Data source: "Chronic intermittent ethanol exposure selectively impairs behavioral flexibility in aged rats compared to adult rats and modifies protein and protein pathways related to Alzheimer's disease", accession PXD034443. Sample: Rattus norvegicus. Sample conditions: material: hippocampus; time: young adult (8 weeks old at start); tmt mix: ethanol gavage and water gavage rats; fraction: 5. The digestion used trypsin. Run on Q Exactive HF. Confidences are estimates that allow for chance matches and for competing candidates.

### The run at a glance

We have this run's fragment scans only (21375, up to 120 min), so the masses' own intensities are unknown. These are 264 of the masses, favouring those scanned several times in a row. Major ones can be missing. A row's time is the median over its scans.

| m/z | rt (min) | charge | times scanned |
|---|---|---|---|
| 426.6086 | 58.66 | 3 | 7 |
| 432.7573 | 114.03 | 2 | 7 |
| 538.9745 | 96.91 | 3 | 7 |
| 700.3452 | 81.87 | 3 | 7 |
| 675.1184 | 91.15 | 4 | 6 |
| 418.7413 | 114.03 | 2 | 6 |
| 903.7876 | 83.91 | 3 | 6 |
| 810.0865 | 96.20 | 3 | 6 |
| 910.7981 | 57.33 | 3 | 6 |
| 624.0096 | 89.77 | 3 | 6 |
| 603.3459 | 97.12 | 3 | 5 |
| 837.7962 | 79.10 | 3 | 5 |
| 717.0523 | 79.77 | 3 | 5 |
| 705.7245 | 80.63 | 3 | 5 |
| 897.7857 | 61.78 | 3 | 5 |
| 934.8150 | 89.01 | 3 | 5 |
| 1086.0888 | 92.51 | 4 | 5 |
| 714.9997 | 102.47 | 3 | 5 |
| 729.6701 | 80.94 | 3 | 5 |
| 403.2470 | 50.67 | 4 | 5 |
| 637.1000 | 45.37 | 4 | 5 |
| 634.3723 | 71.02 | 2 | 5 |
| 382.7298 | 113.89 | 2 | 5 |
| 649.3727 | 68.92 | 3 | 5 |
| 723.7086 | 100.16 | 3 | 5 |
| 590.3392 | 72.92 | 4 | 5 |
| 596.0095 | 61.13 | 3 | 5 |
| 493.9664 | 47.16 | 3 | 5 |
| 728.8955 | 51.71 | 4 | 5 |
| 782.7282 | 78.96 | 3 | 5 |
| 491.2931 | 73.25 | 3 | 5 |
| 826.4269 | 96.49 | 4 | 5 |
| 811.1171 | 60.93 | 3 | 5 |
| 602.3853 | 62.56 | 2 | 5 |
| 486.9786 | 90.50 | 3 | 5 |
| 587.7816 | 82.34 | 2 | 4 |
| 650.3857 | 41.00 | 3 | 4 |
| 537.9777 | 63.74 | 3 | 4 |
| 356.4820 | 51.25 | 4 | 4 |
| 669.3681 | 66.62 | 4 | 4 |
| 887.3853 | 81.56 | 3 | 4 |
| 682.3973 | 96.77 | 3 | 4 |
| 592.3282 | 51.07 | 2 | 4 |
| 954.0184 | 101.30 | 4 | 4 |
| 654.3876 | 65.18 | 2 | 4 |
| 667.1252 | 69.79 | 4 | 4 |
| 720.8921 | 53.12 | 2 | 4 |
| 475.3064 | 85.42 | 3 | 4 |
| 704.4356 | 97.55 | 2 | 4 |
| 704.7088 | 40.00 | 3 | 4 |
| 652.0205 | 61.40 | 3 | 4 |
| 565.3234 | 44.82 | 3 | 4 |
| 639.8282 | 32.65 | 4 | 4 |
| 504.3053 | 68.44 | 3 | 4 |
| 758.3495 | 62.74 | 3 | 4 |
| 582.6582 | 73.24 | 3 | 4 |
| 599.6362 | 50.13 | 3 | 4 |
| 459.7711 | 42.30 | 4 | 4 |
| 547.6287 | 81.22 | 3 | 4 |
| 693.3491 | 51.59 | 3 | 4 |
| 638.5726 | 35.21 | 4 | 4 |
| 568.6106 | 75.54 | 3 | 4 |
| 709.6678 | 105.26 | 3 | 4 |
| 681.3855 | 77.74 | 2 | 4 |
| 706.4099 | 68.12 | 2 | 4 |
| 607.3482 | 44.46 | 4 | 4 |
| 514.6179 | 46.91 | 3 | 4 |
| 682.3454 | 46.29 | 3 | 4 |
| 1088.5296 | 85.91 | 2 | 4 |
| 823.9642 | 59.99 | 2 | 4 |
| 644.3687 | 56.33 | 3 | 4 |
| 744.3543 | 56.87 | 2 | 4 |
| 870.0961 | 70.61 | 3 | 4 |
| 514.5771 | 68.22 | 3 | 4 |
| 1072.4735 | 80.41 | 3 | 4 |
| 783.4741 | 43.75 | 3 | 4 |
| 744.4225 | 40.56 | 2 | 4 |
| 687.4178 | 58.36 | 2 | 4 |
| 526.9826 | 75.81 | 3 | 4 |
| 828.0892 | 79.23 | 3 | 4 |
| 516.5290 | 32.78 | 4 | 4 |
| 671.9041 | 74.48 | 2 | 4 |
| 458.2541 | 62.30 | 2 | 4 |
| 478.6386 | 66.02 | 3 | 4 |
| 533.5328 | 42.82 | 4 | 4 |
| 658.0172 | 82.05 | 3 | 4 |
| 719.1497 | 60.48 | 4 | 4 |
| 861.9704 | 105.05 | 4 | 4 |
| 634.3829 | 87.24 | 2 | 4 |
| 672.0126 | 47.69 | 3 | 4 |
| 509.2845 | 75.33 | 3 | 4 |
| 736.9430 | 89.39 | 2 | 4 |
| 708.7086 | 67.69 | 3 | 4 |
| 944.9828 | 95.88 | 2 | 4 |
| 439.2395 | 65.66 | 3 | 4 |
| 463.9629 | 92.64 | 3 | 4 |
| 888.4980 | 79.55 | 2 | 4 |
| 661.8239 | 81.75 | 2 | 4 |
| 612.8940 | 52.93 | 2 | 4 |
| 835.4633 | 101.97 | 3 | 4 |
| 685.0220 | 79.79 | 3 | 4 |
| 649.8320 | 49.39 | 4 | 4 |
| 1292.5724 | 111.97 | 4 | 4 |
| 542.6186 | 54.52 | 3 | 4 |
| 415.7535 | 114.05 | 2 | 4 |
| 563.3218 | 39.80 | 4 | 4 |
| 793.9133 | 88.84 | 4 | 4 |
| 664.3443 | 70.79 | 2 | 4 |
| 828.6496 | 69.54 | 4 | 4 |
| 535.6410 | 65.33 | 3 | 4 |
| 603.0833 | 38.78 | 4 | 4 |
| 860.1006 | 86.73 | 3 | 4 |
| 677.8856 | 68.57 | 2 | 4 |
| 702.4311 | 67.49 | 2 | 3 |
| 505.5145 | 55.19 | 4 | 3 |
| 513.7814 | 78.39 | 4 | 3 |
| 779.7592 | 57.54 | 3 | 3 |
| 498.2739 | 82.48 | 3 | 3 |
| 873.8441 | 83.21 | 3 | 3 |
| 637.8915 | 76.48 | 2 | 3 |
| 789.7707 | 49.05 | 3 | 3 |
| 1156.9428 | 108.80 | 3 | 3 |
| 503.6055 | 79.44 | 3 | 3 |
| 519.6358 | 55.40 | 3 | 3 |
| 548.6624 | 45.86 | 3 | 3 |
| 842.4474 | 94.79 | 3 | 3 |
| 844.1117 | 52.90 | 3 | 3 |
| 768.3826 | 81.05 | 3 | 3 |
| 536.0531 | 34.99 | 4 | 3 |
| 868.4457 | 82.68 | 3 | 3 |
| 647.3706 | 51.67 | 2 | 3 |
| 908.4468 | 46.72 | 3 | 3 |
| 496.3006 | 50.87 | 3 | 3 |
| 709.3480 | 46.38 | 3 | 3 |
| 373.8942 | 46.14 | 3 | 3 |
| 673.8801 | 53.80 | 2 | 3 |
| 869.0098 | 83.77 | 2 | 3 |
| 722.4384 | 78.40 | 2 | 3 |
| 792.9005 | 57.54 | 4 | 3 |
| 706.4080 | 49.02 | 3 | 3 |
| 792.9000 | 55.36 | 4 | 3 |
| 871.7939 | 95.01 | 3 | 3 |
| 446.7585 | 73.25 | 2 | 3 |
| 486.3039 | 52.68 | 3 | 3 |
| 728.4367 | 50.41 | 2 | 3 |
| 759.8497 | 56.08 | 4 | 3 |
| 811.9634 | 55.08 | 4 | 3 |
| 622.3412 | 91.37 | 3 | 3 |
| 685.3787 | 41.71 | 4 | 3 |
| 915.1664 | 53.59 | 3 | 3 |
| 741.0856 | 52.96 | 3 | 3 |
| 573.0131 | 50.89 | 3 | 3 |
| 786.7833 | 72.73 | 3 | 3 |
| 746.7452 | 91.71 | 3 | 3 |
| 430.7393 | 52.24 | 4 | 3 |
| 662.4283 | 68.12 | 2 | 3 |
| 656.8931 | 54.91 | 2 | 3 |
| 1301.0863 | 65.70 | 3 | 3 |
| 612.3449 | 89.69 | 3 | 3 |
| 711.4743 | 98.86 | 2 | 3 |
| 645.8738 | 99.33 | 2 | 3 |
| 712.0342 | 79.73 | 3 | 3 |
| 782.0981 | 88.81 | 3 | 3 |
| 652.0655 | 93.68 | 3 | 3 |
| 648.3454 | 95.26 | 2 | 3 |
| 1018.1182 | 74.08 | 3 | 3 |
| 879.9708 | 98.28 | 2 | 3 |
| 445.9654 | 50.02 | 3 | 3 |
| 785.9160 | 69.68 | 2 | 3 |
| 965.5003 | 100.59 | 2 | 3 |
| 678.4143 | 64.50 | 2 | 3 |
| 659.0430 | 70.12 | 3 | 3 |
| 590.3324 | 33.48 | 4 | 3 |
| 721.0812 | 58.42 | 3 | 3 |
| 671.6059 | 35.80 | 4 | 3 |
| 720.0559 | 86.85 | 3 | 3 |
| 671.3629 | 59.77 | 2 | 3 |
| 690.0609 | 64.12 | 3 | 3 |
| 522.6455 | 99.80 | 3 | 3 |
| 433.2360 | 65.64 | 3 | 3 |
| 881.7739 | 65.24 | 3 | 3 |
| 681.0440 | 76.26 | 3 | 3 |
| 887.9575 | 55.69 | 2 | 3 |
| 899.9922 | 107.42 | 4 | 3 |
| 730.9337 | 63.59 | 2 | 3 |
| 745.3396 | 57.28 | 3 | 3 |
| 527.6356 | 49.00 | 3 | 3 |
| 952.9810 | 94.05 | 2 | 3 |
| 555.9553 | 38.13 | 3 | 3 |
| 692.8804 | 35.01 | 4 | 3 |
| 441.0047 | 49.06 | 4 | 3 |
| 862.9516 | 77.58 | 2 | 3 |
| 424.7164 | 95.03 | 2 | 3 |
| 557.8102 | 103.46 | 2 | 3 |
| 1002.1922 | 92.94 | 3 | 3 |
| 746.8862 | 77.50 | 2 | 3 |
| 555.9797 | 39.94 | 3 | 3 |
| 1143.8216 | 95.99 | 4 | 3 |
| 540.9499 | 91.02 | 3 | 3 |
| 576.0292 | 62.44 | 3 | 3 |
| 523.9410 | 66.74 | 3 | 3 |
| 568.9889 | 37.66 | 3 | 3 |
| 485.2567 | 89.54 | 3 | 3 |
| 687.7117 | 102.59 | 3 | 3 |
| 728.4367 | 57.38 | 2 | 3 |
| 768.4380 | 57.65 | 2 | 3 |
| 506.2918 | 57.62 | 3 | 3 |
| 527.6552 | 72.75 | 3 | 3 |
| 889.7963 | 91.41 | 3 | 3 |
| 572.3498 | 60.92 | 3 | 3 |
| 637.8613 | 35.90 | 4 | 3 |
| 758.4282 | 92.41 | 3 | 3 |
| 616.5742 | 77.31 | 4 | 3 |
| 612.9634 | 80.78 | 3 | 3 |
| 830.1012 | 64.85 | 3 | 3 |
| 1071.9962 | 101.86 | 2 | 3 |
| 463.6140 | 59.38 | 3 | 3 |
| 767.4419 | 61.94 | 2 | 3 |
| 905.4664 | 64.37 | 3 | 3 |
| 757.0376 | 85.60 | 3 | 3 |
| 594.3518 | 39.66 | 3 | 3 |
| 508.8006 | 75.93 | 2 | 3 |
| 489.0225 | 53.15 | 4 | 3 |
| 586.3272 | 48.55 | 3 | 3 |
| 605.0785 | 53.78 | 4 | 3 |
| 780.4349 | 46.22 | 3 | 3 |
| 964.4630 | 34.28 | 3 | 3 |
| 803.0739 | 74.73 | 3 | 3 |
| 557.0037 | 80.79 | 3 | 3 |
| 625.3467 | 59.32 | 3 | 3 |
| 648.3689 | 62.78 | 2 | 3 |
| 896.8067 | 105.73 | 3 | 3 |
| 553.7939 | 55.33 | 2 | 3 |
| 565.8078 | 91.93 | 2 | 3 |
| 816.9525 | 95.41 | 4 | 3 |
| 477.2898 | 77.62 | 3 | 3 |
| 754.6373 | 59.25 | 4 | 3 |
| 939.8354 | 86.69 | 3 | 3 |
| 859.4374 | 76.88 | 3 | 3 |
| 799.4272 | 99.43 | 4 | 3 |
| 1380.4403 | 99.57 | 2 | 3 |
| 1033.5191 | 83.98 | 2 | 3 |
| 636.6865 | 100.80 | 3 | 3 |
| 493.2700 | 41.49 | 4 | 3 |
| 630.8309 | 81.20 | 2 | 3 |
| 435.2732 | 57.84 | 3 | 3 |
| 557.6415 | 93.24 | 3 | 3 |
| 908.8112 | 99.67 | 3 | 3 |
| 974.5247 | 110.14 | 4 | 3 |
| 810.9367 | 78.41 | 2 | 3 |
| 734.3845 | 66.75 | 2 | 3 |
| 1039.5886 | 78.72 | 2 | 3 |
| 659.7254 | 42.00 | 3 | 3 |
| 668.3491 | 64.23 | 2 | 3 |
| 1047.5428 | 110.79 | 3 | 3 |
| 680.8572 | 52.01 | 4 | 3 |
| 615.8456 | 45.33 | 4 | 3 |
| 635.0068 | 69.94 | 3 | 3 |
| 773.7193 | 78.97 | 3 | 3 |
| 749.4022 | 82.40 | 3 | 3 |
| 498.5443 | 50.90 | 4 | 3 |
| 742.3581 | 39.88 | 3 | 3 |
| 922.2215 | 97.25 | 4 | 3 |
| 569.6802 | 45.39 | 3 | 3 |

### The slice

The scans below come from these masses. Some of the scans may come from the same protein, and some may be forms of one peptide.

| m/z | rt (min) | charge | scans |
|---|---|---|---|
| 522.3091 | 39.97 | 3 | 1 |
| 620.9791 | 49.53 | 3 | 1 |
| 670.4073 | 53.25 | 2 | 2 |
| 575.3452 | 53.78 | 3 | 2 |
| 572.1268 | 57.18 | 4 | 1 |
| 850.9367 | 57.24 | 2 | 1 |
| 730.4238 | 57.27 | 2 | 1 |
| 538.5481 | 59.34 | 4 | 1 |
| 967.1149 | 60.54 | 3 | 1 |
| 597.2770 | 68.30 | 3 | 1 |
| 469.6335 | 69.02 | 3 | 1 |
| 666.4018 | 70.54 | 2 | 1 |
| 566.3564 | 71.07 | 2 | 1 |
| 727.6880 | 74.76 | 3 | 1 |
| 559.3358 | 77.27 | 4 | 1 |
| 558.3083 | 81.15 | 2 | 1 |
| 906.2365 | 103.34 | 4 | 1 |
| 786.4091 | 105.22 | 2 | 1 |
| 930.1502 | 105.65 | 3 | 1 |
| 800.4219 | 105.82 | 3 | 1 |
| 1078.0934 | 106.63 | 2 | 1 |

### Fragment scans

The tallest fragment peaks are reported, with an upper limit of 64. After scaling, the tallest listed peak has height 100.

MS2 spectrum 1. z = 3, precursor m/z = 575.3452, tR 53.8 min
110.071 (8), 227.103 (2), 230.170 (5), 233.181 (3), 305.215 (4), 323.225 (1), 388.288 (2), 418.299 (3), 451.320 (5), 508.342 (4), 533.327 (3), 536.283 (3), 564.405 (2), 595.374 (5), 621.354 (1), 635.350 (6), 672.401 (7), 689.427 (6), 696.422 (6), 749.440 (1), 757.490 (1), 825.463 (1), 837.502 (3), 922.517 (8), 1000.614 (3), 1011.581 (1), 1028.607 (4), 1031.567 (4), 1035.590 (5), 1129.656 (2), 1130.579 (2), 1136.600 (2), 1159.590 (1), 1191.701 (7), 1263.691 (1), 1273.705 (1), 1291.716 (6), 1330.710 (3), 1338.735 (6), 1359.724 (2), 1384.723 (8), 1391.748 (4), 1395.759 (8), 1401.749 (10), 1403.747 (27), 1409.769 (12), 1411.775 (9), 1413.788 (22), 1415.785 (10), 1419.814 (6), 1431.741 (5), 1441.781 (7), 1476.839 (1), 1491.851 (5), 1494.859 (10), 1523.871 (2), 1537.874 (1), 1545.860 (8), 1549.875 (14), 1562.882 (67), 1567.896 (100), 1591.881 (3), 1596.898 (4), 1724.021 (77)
Assigned peaks:
mz,ion
305.215,intact tag
418.299,b1
451.320,y1
508.342,y2
533.327,b2
595.374,y3
672.401,b3-NH3
689.427,b3
696.422,y4
825.463,y5
922.517,y6
1000.614,a6
1011.581,b6-NH3
1028.607,b6
1129.656,b7
1191.701,y8
1273.705,b9
1724.021,precursor
Match: (tmtpro)-IDRLPETSGK(tmtpro) - fairly confident, 90%
From: Spectrin, beta, non-erythrocytic 4 (Sptbn4, A0A0G2K677)

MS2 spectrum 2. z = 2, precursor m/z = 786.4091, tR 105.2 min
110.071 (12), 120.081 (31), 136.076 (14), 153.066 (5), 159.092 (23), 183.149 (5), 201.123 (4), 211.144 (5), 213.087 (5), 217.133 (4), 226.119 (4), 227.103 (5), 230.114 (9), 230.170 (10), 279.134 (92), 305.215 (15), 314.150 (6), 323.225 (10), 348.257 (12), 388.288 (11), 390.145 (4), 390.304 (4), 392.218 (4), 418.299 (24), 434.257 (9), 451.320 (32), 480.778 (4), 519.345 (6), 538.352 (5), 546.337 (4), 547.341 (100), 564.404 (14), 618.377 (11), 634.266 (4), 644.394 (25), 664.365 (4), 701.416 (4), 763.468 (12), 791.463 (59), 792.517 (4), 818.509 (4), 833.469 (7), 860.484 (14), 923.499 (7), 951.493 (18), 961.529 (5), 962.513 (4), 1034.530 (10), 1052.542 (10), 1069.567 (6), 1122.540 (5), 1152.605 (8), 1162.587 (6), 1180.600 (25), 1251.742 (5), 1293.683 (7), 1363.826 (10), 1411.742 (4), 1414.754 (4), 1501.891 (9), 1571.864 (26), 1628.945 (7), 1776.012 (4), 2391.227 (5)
Assigned peaks:
mz,ion
120.081,Imm-F
136.076,Imm-Y
183.149,internal-LP-CO
211.144,internal-LP
227.103,internal-EP
230.114,internal-TQ
279.134,y2
305.215,intact tag
390.145,internal-C(cam)TQ
390.304,a1
392.218,y3
418.299,b1
519.345,a2
547.341,b2
634.266,internal-PFC(cam)TQ
644.394,b3
763.468,a4
791.463,b4
923.499,a5
951.493,b5
1034.530,b6-H2O
1052.542,b6
1152.605,a7
1162.587,b7-H2O
1180.600,b7
1293.683,b8
Match: (tmtpro)-LEPFC(cam)TQLPY - confident, 99%
From: Long-chain-fatty-acid--CoA ligase ACSBG1 (Acsbg1, Q924N5)

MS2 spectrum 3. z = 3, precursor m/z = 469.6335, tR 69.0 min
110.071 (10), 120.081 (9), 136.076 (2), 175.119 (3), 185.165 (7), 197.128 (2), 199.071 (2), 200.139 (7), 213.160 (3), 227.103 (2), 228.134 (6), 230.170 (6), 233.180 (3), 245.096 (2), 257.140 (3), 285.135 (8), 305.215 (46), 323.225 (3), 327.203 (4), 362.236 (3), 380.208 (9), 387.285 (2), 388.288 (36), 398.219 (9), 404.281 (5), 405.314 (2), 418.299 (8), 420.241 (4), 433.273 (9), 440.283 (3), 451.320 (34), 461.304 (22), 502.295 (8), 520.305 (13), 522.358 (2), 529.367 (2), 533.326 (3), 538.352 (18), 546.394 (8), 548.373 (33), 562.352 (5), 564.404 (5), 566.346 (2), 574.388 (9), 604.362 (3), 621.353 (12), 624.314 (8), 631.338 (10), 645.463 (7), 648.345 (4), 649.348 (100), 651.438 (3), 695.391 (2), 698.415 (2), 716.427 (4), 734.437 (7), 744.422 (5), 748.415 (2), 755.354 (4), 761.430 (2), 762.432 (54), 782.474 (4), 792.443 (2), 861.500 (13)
Assigned peaks: no ion series assigned
Match: unidentified

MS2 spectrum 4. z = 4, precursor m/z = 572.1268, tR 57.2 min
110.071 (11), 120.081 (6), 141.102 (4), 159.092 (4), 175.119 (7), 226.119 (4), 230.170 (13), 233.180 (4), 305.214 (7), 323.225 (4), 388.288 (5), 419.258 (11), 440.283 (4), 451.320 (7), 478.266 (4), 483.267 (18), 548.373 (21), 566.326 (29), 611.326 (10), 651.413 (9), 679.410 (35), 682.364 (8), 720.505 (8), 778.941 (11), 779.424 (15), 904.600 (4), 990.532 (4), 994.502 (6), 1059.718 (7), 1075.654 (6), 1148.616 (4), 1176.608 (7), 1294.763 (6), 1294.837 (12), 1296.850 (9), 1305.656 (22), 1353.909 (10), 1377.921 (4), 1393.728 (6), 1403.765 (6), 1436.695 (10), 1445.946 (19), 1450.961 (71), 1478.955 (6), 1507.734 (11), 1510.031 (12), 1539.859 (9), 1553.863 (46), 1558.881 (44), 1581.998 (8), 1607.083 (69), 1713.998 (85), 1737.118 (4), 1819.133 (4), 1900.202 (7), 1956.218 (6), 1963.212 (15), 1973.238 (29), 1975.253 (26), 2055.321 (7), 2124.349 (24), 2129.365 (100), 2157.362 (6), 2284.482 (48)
Assigned peaks:
mz,ion
120.081,Imm-F
305.214,intact tag
419.258,b1
451.320,y1
548.373,y2
566.326,b2
651.413,a3
679.410,b3
1510.031,y5
1607.083,y6
Match: (tmtpro)-NFIPPK(tmtpro)K(tmtpro)PK(tmtpro) - confident, 99%
From: Plasma membrane calcium-transporting ATPase 2 (Atp2b2, P11506) (or a close relative)

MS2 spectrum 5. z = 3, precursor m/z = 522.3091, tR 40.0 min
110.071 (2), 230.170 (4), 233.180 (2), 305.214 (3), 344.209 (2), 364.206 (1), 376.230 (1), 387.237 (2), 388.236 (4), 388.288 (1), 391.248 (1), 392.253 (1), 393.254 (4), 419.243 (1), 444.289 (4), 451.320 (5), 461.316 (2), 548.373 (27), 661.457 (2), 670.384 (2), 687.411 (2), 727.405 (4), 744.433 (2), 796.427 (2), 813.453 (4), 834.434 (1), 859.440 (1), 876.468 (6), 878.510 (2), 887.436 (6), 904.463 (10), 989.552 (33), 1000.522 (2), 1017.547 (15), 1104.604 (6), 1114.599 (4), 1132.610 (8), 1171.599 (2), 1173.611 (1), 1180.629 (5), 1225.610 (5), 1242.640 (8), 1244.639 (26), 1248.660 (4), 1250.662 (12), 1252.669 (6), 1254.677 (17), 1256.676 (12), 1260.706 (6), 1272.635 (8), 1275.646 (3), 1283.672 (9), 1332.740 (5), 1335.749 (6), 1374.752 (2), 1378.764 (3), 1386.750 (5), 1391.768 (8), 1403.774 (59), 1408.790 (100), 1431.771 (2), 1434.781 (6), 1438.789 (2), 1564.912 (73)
Assigned peaks:
mz,ion
305.214,intact tag
344.209,b3^2+
364.206,b4-NH3^2+
451.320,y1
461.316,b1
548.373,y2
661.457,y3
670.384,b3-NH3
687.411,b3
727.405,b4-NH3
744.433,b4
876.468,a5
878.510,y5
887.436,b5-NH3
904.463,b5
989.552,a6
1000.522,b6-NH3
1017.547,b6
1104.604,y7
1114.599,b7
1564.912,precursor
Match: (tmtpro)-RPEGC(cam)LPK(tmtpro) - confident, 99%
From: ArfGAP with GTPase domain, ankyrin repeat and PH domain 3 (Agap3, A0ABK0LL23)

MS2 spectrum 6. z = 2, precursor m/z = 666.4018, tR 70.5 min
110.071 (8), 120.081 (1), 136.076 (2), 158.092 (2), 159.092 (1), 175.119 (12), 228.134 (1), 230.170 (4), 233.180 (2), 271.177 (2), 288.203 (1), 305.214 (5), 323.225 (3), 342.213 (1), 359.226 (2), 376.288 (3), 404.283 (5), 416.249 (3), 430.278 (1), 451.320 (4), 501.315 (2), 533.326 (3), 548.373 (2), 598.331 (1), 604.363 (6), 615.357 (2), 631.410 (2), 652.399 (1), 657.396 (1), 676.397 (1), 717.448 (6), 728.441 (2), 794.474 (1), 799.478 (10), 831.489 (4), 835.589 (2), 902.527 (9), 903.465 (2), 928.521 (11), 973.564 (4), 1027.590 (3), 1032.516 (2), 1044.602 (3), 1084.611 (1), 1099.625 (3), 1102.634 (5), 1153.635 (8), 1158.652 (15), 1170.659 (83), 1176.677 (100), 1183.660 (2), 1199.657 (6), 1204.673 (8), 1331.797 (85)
Assigned peaks:
mz,ion
158.092,y1-NH3
175.119,y1
271.177,y2-NH3
288.203,y2
305.214,intact tag
342.213,y3-NH3
376.288,a1
404.283,b1
430.278,y4
501.315,y5
533.326,b2
598.331,y6-NH3
604.363,b3
615.357,y6
657.396,precursor-H2O^2+
717.448,b4
728.441,y7
799.478,y8
831.489,b5
902.527,b6
928.521,y9
973.564,b7
1044.602,b8
1331.797,precursor
Match: (tmtpro)-VEALNAAALR - confident, 99%
From: Spectrin, beta, non-erythrocytic 4 (Sptbn4, A0A0G2K677)

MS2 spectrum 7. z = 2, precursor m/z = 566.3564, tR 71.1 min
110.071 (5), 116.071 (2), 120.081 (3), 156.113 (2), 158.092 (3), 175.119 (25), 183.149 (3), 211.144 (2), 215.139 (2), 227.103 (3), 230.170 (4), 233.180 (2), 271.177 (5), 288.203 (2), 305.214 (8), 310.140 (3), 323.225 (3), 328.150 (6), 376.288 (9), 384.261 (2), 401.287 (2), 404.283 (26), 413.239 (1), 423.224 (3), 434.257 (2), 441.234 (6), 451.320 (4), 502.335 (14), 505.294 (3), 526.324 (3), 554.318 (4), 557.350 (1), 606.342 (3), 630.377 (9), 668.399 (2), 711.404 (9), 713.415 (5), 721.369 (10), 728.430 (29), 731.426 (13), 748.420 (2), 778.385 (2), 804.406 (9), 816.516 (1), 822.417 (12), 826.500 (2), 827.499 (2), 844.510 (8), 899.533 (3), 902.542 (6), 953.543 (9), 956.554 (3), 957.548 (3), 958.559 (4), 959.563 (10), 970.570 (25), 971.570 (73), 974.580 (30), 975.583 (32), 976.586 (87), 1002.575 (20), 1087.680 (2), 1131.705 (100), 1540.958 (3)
Assigned peaks:
mz,ion
158.092,y1-NH3
175.119,y1
271.177,y2-NH3
288.203,y2
305.214,intact tag
310.140,internal-PET-H2O
328.150,internal-PET
376.288,a1
384.261,y3-NH3
401.287,y3
404.283,b1
441.234,internal-PETL
502.335,y4
554.318,internal-PETLL
557.350,precursor-H2O^2+
630.377,b3
711.404,y6-NH3
713.415,b4-H2O
728.430,y6
731.426,b4
816.516,a5
826.500,b5-H2O
844.510,b5
1131.705,precursor
Match: (tmtpro)-VPETLLR - confident, 99%
From: GTP-binding protein REM 2 (Rem2, Q9WTY2)

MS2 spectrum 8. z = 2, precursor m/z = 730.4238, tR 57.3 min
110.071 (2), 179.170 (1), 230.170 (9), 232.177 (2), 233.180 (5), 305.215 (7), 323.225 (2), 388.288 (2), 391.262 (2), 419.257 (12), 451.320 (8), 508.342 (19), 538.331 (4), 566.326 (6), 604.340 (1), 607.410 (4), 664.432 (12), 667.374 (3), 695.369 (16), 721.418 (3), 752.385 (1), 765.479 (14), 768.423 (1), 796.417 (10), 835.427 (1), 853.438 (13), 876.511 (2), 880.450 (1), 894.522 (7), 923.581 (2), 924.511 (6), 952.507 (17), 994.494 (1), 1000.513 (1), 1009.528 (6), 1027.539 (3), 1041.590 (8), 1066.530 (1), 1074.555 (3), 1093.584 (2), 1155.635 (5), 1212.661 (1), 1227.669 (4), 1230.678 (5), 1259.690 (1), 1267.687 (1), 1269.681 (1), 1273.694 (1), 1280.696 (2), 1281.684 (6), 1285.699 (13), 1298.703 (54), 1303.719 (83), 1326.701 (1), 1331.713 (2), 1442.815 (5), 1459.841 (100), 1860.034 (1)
Assigned peaks:
mz,ion
305.215,intact tag
391.262,a1
419.257,b1
451.320,y1
508.342,y2
538.331,a2
566.326,b2
607.410,y3
664.432,y4
667.374,a3
695.369,b3
721.418,precursor-H2O^2+
765.479,y5
768.423,a4
796.417,b4
835.427,b5-H2O
853.438,b5
876.511,y6-H2O
894.522,y6
924.511,a6
952.507,b6
1009.528,b7
1041.590,y7
1459.841,precursor
Match: (tmtpro)-NFETGVGK(tmtpro) - confident, 99%
From: Carnitine O-palmitoyltransferase 2, mitochondrial (Cpt2, P18886)

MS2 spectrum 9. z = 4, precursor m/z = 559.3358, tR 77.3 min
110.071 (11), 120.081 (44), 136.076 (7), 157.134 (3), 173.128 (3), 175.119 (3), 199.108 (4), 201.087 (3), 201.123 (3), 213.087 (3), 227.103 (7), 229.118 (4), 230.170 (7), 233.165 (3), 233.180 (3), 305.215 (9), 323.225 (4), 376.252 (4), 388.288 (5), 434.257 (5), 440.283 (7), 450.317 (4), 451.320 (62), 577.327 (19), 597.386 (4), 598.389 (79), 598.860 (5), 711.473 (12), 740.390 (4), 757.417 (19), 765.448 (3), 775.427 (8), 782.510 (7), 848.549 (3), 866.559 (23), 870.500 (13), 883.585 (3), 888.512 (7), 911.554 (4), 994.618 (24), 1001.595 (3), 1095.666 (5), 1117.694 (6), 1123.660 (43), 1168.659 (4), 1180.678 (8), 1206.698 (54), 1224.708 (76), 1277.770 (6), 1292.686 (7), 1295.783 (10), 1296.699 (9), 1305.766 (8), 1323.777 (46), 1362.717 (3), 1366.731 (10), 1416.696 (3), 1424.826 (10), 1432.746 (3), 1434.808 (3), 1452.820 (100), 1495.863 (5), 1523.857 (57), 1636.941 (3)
Assigned peaks:
mz,ion
120.081,Imm-F
173.128,internal-TV-CO
201.087,internal-EA
201.123,internal-TV
229.118,internal-VE
305.215,intact tag
434.257,b1
451.320,y1
598.389,y2
711.473,y3
782.510,y4
848.549,b2-H2O
866.559,b2
911.554,y5
994.618,b3
1095.666,a4
1123.660,b4
1206.698,b5-H2O
1224.708,b5
1295.783,a6
1305.766,b6-H2O
1323.777,b6
1424.826,a7
1434.808,b7-H2O
1452.820,b7
1495.863,a8
1523.857,b8
1636.941,b9
Match: (tmtpro)-EK(tmtpro)QETVEALFK(tmtpro) - confident, 99%
From: DOP1 leucine zipper like protein B (Dop1b, A0ABK0LFK5)

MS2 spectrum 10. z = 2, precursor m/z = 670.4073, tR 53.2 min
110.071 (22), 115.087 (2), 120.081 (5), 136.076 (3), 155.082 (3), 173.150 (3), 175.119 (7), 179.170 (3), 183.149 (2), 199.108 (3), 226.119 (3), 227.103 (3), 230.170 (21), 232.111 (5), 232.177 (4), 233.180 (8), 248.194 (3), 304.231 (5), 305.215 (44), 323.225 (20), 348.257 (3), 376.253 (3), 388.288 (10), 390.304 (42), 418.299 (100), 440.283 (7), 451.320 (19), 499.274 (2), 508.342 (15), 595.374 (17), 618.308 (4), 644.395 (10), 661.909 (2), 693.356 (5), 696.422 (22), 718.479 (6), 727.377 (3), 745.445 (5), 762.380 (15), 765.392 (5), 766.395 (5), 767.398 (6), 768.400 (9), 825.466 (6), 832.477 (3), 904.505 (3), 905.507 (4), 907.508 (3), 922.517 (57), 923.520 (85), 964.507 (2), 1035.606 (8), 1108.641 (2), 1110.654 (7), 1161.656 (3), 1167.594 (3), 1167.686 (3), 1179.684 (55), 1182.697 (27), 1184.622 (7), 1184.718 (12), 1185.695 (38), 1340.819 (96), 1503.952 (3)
Relative to scan 1, this peptide measures about 384.21 Da lighter. The peaks in common include that scan's b1, y1, y2, y3, y4, y5 and y6. Moved by the same mass: that scan's b6 to 644.395 (b3 here), b7 to 745.445 (b4 here).
Assigned peaks:
mz,ion
305.215,intact tag
390.304,a1
418.299,b1
451.320,y1
508.342,y2
595.374,y3
644.395,b3
696.422,y4
745.445,b4
825.466,y5
832.477,b5
904.505,y6-H2O
922.517,y6
Match: (tmtpro)-LPETSGK(tmtpro) - confident, 99%
From: Spectrin, beta, non-erythrocytic 4 (Sptbn4, A0A0G2K677)

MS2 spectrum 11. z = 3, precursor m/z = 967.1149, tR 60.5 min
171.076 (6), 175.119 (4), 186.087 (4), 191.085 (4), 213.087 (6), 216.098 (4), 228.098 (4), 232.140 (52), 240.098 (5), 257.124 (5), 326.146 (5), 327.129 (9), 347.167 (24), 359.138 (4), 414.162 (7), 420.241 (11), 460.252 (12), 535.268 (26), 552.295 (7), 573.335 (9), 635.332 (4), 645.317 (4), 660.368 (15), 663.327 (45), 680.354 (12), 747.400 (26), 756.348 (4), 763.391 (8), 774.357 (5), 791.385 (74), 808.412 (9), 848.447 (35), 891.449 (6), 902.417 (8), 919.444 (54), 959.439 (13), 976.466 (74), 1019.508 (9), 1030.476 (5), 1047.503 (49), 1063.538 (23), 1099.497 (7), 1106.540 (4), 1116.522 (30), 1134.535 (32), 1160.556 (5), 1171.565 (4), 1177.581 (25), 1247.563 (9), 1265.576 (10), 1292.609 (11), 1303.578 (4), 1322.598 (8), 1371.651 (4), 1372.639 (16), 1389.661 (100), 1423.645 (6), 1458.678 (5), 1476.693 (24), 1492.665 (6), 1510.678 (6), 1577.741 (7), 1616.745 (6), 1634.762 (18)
Assigned peaks:
mz,ion
175.119,y1
186.087,internal-QG
213.087,internal-PD
216.098,internal-SQ
232.140,y2
257.124,internal-QQ
327.129,internal-PDN
347.167,y3
414.162,internal-SPDN
420.241,b1
460.252,y4
535.268,b2
573.335,y5
635.332,a3
645.317,b3-H2O
660.368,y6
663.327,b3
747.400,y7
763.391,a4
774.357,b4-NH3
791.385,b4
848.447,y8
891.449,a5
902.417,b5-NH3
919.444,b5
959.439,b6-NH3
976.466,b6
1019.508,a7
1030.476,b7-NH3
1047.503,b7
1063.538,y10
1106.540,a8
1116.522,b8-H2O
1134.535,b8
1160.556,y11-NH3
1177.581,y11
1247.563,b9-H2O
1265.576,b9
1292.609,y12
1322.598,b10
1371.651,y13-H2O
1372.639,y13-NH3
1389.661,y13
1423.645,b11
1458.678,y14-H2O
1476.693,y14
1492.665,b12-H2O
1510.678,b12
1577.741,y15
1616.745,y16-H2O
1634.762,y16
Match: (tmtpro)-DDQQQGASMGTSPDNSQTSSLIDGR - confident, 99%
From: Long-chain-fatty-acid--CoA ligase ACSBG1 (Acsbg1, Q924N5)

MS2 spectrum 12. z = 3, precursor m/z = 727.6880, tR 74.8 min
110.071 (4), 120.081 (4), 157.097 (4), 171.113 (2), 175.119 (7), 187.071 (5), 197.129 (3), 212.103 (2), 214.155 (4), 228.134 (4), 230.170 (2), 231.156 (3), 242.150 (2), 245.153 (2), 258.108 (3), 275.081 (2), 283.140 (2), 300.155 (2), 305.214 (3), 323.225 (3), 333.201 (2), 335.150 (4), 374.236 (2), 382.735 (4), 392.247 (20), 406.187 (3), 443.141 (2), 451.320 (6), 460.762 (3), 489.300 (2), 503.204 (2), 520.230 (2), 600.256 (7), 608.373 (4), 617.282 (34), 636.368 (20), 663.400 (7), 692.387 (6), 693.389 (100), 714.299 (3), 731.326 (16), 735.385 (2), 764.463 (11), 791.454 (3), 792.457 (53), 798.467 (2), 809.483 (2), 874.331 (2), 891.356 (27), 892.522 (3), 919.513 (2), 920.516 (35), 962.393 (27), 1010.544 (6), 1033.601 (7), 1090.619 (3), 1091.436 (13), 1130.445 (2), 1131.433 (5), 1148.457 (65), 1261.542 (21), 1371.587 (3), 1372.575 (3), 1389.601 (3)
Assigned peaks:
mz,ion
120.081,Imm-F
157.097,internal-GV
171.113,internal-IG
175.119,y1
187.071,internal-GE
212.103,internal-NP
214.155,internal-QI-CO
228.134,internal-VQ
242.150,internal-QI
258.108,internal-GEA
275.081,internal-C(cam)N
283.140,internal-PNA
300.155,internal-IGE
305.214,intact tag
335.150,y2
392.247,b1
406.187,y3
489.300,b2
503.204,y4-NH3
520.230,y4
600.256,y5-NH3
608.373,a3
617.282,y5
636.368,b3
693.389,b4
714.299,y6-NH3
731.326,y6
764.463,a5
792.457,b5
874.331,y7-NH3
891.356,y7
892.522,a6
920.516,b6
962.393,y8
1033.601,b7
1090.619,b8
1091.436,y9
1130.445,y10-H2O
1131.433,y10-NH3
1148.457,y10
1261.542,y11
1371.587,y12-H2O
1372.575,y12-NH3
1389.601,y12
Match: (tmtpro)-SPFGVQIGEAC(cam)NPNAC(cam)R - confident, 99%
From: Filamin B (Flnb, A0A0G2JXT8)

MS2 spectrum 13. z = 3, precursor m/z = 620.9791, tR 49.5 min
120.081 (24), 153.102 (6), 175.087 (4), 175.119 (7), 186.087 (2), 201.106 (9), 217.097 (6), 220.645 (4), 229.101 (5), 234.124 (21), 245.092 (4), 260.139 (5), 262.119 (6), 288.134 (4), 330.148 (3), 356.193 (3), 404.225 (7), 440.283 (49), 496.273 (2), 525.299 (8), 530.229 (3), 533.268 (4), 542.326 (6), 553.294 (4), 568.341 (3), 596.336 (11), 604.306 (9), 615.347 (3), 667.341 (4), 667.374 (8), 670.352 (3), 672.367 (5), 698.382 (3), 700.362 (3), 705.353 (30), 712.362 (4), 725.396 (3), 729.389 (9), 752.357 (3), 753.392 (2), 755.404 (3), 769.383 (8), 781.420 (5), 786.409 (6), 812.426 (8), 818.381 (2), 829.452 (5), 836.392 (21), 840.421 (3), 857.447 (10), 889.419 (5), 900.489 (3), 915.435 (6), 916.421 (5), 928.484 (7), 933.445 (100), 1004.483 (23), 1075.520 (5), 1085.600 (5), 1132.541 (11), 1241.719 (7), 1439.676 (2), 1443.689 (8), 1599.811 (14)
Assigned peaks:
mz,ion
120.081,Imm-F
175.119,y1
201.106,internal-PM-CO
229.101,internal-PM
330.148,internal-PMT
404.225,y3
530.229,internal-PMTAE
533.268,y4
604.306,y5
705.353,y6
712.362,b3-NH3
729.389,b3
769.383,b4-NH3
786.409,b4
818.381,y7-H2O
829.452,a5
836.392,y7
840.421,b5-NH3
857.447,b5
900.489,a6
915.435,y8-H2O
916.421,y8-NH3
928.484,b6
933.445,y8
1004.483,y9
1075.520,y10
1132.541,y11
Match: (tmtpro)-NFYGAAPMTAETQR - confident, 99%
From: Long-chain-fatty-acid--CoA ligase ACSBG1 (Acsbg1, Q924N5)

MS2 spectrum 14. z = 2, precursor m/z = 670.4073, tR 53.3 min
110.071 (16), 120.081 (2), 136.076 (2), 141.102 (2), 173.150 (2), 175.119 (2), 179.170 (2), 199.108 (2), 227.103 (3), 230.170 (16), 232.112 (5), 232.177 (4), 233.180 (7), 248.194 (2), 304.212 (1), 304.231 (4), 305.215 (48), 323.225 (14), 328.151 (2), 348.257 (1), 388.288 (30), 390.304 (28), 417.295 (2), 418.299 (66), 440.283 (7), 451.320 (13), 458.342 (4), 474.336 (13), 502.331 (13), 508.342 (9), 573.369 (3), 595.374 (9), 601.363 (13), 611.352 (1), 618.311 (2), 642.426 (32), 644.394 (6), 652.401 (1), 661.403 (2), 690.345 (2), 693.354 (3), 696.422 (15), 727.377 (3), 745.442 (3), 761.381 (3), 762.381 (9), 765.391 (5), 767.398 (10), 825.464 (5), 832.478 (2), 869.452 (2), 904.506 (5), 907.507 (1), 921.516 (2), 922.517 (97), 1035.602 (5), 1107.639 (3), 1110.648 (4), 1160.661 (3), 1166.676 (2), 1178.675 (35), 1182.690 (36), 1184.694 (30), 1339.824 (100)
The same precursor as scan 10 and at about the same time. The peaks in common include that scan's b4, b5, y1, y2, y3, y4, y5 and y6.
Assigned peaks:
mz,ion
305.215,intact tag
328.151,internal-PET
390.304,a1
418.299,b1
451.320,y1
508.342,y2
595.374,y3
644.394,b3
661.403,precursor-H2O^2+
696.422,y4
745.442,b4
825.464,y5
832.478,b5
904.506,y6-H2O
922.517,y6
Match: (tmtpro)-LPETSGK(tmtpro) - confident, 99%
From: Spectrin, beta, non-erythrocytic 4 (Sptbn4, A0A0G2K677)

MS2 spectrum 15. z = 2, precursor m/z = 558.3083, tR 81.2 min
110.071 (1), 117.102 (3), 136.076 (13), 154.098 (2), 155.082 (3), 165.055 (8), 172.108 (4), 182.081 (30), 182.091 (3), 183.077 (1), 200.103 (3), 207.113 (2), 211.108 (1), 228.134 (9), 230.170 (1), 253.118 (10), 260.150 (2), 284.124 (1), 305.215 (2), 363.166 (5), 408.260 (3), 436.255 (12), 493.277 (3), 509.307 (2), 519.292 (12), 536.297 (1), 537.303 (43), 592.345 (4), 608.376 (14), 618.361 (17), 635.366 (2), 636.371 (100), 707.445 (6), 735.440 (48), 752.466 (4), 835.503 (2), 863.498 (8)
Assigned peaks:
mz,ion
136.076,Imm-Y
172.108,internal-QA-CO
182.081,y1
200.103,internal-QA
228.134,internal-VQ
253.118,y2
305.215,intact tag
363.166,y3-H2O
408.260,a1
436.255,b1
509.307,a2
519.292,b2-H2O
537.303,b2
608.376,a3
618.361,b3-H2O
636.371,b3
707.445,a4
735.440,b4
835.503,a5
863.498,b5
Match: (tmtpro)-MTVVQAY - confident, 99%
From: Plasma membrane calcium-transporting ATPase 2 (Atp2b2, P11506) (or a close relative)

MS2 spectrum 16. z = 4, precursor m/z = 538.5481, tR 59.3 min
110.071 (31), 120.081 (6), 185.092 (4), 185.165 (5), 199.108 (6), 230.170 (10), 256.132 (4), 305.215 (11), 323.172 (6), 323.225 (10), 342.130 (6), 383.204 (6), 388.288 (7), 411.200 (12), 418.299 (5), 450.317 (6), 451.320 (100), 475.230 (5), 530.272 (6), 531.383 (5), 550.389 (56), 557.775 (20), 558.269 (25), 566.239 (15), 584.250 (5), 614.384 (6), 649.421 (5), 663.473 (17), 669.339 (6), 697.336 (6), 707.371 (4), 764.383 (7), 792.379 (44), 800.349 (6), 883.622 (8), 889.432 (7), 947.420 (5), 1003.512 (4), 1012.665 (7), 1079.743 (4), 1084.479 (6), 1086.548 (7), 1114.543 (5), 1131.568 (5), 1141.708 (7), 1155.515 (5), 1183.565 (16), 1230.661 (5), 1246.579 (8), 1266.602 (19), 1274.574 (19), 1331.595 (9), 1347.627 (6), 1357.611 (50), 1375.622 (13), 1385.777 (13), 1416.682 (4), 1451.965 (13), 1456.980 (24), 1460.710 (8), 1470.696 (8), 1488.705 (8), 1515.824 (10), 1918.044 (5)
Assigned peaks:
mz,ion
110.071,Imm-H
120.081,Imm-F
185.092,b2-H2O
256.132,b3-H2O
305.215,intact tag
323.172,internal-PPQ
383.204,a4
411.200,b4
451.320,y1
530.272,a5
550.389,y2
557.775,b10^2+
558.269,b5
584.250,internal-PPQC(cam)T
663.473,y3
697.336,internal-PPQC(cam)TL
764.383,a7
792.379,b7
889.432,b8
1086.548,a10
1114.543,b10
1246.579,a11
1274.574,b11
1347.627,a12
1357.611,b12-H2O
1375.622,b12
1460.710,a13
1470.696,b13-H2O
1488.705,b13
Match: TTAHFPHPPQC(cam)TLLVK(tmtpro) - confident, 99%
From: ER membrane protein complex subunit 1 (Emc1, A0A8I5ZYA8)

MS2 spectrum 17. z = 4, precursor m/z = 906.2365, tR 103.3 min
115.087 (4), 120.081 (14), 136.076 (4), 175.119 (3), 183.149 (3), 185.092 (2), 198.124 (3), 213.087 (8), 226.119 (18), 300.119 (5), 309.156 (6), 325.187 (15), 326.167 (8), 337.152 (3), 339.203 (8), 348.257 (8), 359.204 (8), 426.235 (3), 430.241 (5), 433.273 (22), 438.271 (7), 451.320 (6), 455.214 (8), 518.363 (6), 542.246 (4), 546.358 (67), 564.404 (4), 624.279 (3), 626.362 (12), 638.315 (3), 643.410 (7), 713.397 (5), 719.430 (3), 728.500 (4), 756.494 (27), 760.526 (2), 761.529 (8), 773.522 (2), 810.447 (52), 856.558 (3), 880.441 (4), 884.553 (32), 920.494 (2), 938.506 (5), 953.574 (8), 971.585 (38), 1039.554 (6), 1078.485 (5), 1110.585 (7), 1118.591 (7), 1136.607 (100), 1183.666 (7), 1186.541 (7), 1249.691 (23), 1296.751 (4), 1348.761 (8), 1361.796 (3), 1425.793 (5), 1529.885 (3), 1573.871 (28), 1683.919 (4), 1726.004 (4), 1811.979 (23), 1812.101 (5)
Assigned peaks:
mz,ion
120.081,Imm-F
175.119,y1
185.092,internal-SP
198.124,internal-QP-CO
213.087,internal-PD
226.119,internal-QP
300.119,internal-SPD
325.187,internal-PQV
339.203,internal-PLQ
359.204,y3
426.235,internal-PLQS
430.241,y4
433.273,b1
438.271,internal-PQVL
455.214,internal-PDLE
518.363,a2
546.358,b2
626.362,y6
638.315,internal-PLQSPD
643.410,b3
713.397,y7
728.500,a4
756.494,b4
810.447,y8
856.558,a5
884.553,b5
920.494,y9-H2O
938.506,y9
953.574,b6-H2O
971.585,b6
1039.554,y10
1118.591,y11-H2O
1136.607,y11
1183.666,b8
1249.691,y12
1296.751,b9
1348.761,y13
1425.793,b10
1573.871,y15
1683.919,y16-H2O
Match: (tmtpro)-QIPLQSPDLEFGSGFQPQVLPTQPSPVAPSR - confident, 99%
From: ER membrane protein complex subunit 1 (Emc1, A0A8I5ZYA8)

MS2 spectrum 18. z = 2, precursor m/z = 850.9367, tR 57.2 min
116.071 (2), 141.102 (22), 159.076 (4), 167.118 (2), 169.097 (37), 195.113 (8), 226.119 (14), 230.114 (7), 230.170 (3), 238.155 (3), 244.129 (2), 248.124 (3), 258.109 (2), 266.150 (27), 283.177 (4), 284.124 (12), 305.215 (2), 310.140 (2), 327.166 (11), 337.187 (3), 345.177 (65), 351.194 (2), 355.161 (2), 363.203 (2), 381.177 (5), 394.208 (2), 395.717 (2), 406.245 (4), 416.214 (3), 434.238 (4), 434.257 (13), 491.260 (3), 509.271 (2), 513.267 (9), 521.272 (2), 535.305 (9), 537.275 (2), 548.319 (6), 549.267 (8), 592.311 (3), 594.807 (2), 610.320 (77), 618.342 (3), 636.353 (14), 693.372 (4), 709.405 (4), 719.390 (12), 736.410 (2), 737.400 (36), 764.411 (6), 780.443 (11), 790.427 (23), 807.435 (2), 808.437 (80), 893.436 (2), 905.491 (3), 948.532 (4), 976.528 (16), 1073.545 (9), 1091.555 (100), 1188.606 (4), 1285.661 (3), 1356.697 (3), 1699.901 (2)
Assigned peaks:
mz,ion
141.102,internal-AP-CO
159.076,y2-H2O
167.118,internal-PP-CO
169.097,internal-AP
195.113,internal-PP
226.119,internal-PAG
230.114,y3-H2O
248.124,y3
266.150,internal-PPA
284.124,internal-PAD
305.215,intact tag
310.140,internal-DPP
327.166,y4-H2O
337.187,internal-PAPA
345.177,y4
355.161,internal-APAD
363.203,internal-PPAP
381.177,internal-PADP
394.208,internal-PAPAG
416.214,y5
434.238,internal-PPAPA
434.257,b1
491.260,internal-PPAPAG
513.267,y6
535.305,b2
549.267,internal-PADPPA
592.311,y7-H2O
610.320,y7
618.342,b3-H2O
636.353,b3
709.405,a4
719.390,b4-H2O
737.400,b4
780.443,a5
790.427,b5-H2O
808.437,b5
893.436,y10
905.491,b6
948.532,a7
976.528,b7
1073.545,b8-H2O
1091.555,b8
1188.606,b9
1285.661,b10
1356.697,b11
Match: (tmtpro)-ETTTAPADPPAPAGT - confident, 99%
From: ATP-dependent Clp protease proteolytic subunit (Clpp, A6KQT9)

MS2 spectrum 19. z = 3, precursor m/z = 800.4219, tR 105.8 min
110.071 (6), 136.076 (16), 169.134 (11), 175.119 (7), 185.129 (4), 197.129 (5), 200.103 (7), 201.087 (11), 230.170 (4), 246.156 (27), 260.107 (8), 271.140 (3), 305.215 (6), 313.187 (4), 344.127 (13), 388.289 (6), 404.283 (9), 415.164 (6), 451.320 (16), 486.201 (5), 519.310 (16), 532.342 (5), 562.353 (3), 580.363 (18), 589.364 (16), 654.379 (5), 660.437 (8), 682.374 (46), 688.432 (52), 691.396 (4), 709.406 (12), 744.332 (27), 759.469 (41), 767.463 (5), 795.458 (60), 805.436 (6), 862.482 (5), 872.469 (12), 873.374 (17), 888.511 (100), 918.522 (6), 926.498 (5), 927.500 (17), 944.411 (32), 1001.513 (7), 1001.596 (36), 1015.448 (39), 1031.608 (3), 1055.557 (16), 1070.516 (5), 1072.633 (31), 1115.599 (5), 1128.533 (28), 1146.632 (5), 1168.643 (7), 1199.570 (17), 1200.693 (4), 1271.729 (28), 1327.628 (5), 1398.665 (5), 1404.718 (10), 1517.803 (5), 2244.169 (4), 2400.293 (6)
Assigned peaks:
mz,ion
136.076,Imm-Y
175.119,y1
185.129,internal-LA
200.103,internal-AQ
201.087,internal-AE
246.156,y2
271.140,internal-AQA
305.215,intact tag
313.187,internal-LAQ
404.283,b1
532.342,b2
589.364,b3
660.437,a4
688.432,b4
744.332,y6
759.469,b5
873.374,y7
888.511,b6
944.411,y8
1001.596,b7
1015.448,y9
1072.633,b8
1128.533,y10
1199.570,y11
1200.693,b9
1271.729,b10
1327.628,y12
1398.665,y13
Match: (tmtpro)-VQGVAELAQALAAEGYYDAR - confident, 99%
From: Spectrin, beta, non-erythrocytic 4 (Sptbn4, A0A0G2K677)

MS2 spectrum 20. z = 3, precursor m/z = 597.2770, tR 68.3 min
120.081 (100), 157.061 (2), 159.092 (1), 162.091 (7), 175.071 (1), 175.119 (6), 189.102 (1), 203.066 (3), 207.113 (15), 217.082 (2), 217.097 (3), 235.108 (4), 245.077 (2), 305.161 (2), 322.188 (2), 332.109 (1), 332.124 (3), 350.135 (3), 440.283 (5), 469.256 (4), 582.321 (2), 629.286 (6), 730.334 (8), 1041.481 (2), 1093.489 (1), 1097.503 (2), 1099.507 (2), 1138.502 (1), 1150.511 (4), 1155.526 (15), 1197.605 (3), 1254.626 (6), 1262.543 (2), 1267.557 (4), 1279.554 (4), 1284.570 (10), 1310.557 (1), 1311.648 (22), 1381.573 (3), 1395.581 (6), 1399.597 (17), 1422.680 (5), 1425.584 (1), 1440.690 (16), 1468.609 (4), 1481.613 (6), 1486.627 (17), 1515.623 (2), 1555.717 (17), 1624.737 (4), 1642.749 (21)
Assigned peaks:
mz,ion
120.081,Imm-F
175.119,y1
305.161,y2-NH3
322.188,y2
332.109,internal-SDE
469.256,y3
629.286,y4
730.334,y5
Match: (tmtpro)-FSDEGGYTC(cam)FFR - fairly confident, 90%
From: Myelin-oligodendrocyte glycoprotein (Mog, Q63345)

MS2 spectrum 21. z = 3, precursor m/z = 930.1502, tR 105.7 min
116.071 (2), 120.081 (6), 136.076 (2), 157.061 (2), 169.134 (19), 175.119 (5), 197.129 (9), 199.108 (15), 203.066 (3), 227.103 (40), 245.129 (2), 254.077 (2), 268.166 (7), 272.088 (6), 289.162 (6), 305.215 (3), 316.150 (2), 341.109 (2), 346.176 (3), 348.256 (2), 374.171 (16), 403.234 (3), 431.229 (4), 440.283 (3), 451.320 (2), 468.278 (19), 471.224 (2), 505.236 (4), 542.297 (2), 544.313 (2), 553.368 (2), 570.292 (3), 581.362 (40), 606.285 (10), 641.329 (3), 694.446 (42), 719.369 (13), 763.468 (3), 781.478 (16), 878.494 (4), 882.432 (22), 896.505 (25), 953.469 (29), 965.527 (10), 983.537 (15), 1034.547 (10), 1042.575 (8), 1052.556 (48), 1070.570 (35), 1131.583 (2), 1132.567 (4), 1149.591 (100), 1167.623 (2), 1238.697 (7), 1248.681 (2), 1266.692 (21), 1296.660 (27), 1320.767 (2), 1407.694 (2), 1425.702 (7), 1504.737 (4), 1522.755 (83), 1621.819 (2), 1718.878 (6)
Assigned peaks:
mz,ion
120.081,Imm-F
136.076,Imm-Y
169.134,internal-PV-CO
175.119,y1
197.129,internal-PV
199.108,internal-PE-CO
203.066,internal-SD
227.103,internal-PE
245.129,internal-FP
268.166,internal-PVA
289.162,y2
305.215,intact tag
316.150,internal-LSD
374.171,internal-PEF
431.229,internal-PVAY
440.283,a1
468.278,b1
471.224,internal-PEFP
505.236,y4
544.313,internal-PVAYL
553.368,a2
570.292,internal-PVPEF
581.362,b2
606.285,y5
641.329,internal-PEFPVA
694.446,b3
719.369,y6
763.468,b4-H2O
781.478,b4
878.494,b5-H2O
882.432,y7
896.505,b5
953.469,y8
965.527,b6-H2O
983.537,b6
1042.575,a7
1070.570,b7
1131.583,y10-H2O
1132.567,y10-NH3
1149.591,y10
1167.623,b8
1238.697,a9
1248.681,b9-H2O
1266.692,b9
1296.660,y11
1407.694,y12-H2O
1425.702,y12
1504.737,y13-H2O
1522.755,y13
1621.819,y14
1718.878,y15
Match: (tmtpro)-YILSDSSPVPEFPVAYLTSENR - confident, 99%
From: Carnitine O-palmitoyltransferase 2, mitochondrial (Cpt2, P18886)

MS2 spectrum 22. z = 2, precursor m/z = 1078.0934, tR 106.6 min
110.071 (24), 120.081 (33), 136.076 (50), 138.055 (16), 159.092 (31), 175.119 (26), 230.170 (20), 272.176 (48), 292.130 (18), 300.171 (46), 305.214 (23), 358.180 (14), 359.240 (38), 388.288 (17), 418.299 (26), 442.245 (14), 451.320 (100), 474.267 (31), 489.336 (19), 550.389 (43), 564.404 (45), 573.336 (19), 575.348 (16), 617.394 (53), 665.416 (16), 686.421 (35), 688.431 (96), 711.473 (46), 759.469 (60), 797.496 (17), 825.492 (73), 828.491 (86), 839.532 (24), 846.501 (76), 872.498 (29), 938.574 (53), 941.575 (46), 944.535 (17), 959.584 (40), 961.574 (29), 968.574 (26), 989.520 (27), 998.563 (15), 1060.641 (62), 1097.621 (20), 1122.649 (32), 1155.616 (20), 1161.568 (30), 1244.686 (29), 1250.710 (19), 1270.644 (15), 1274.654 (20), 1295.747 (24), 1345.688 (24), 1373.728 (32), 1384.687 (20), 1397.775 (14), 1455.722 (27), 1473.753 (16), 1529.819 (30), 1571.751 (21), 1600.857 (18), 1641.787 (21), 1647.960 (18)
Assigned peaks:
mz,ion
120.081,Imm-F
159.092,Imm-W
272.176,a2
300.171,b2
305.214,intact tag
451.320,y1
564.404,y2
711.473,y3
839.532,y4
968.574,y5
1097.621,y6
1244.686,y7
1373.728,y8
1529.819,y10
1600.857,y11
Match: WLLAAAGVEFEEQFLK(tmtpro) - confident, 99%
From: Glutathione S-transferase alpha-3 (Gsta3, P04904)

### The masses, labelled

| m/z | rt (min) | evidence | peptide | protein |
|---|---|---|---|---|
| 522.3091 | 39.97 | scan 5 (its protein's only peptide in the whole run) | (tmtpro)-RPEGC(cam)LPK(tmtpro) | Agap3 (rests on one peptide) |
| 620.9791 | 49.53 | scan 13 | (tmtpro)-NFYGAAPMTAETQR | Acsbg1 |
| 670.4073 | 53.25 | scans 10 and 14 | (tmtpro)-LPETSGK(tmtpro) | Sptbn4 |
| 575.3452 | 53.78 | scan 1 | (tmtpro)-IDRLPETSGK(tmtpro) | Sptbn4 |
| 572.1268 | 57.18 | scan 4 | (tmtpro)-NFIPPK(tmtpro)K(tmtpro)PK(tmtpro) | Atp2b2 (or a close relative) |
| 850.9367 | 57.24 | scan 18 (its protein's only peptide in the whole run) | (tmtpro)-ETTTAPADPPAPAGT | Clpp (rests on one peptide) |
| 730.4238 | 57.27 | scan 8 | (tmtpro)-NFETGVGK(tmtpro) | Cpt2 |
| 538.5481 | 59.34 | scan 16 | TTAHFPHPPQC(cam)TLLVK(tmtpro) | Emc1 |
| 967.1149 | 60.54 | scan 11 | (tmtpro)-DDQQQGASMGTSPDNSQTSSLIDGR | Acsbg1 |
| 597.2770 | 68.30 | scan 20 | (tmtpro)-FSDEGGYTC(cam)FFR | Mog |
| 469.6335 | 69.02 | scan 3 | not assigned | - |
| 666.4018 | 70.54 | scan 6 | (tmtpro)-VEALNAAALR | Sptbn4 |
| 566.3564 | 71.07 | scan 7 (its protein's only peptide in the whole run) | (tmtpro)-VPETLLR | Rem2 (rests on one peptide) |
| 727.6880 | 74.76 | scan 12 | (tmtpro)-SPFGVQIGEAC(cam)NPNAC(cam)R | Flnb |
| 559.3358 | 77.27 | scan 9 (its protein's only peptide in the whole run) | (tmtpro)-EK(tmtpro)QETVEALFK(tmtpro) | Dop1b (rests on one peptide) |
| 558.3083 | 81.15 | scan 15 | (tmtpro)-MTVVQAY | Atp2b2 (or a close relative) |
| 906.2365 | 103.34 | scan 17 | (tmtpro)-QIPLQSPDLEFGSGFQPQVLPTQPSPVAPSR | Emc1 |
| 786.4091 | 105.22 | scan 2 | (tmtpro)-LEPFC(cam)TQLPY | Acsbg1 |
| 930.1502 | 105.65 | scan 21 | (tmtpro)-YILSDSSPVPEFPVAYLTSENR | Cpt2 |
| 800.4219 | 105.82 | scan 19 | (tmtpro)-VQGVAELAQALAAEGYYDAR | Sptbn4 |
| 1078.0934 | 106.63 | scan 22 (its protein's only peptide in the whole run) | WLLAAAGVEFEEQFLK(tmtpro) | Gsta3 (rests on one peptide) |

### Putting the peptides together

- Scans 1, 6, 10, 14 and 19: 4 peptides of Spectrin, beta, non-erythrocytic 4 (Sptbn4, A0A0G2K677). These scans cover residues 534-553, 640-649 and 2236-2245 of its 2609 residues.
- Scans 2, 11 and 13: 3 peptides of Long-chain-fatty-acid--CoA ligase ACSBG1 (Acsbg1, Q924N5). These scans cover residues 23-47, 91-100 and 445-458 of its 721 residues.
- Scans 4 and 15: 2 peptides of Plasma membrane calcium-transporting ATPase 2 (Atp2b2, P11506). These scans cover residues 85-93 and 509-515 of its 1243 residues. Each could also come from a close relative.
- Scans 8 and 21: 2 peptides of Carnitine O-palmitoyltransferase 2, mitochondrial (Cpt2, P18886). These scans cover residues 86-93 and 275-296 of its 658 residues.
- Scans 16 and 17: 2 peptides of ER membrane protein complex subunit 1 (Emc1, A0A8I5ZYA8). These scans cover residues 258-288 and 580-595 of its 996 residues.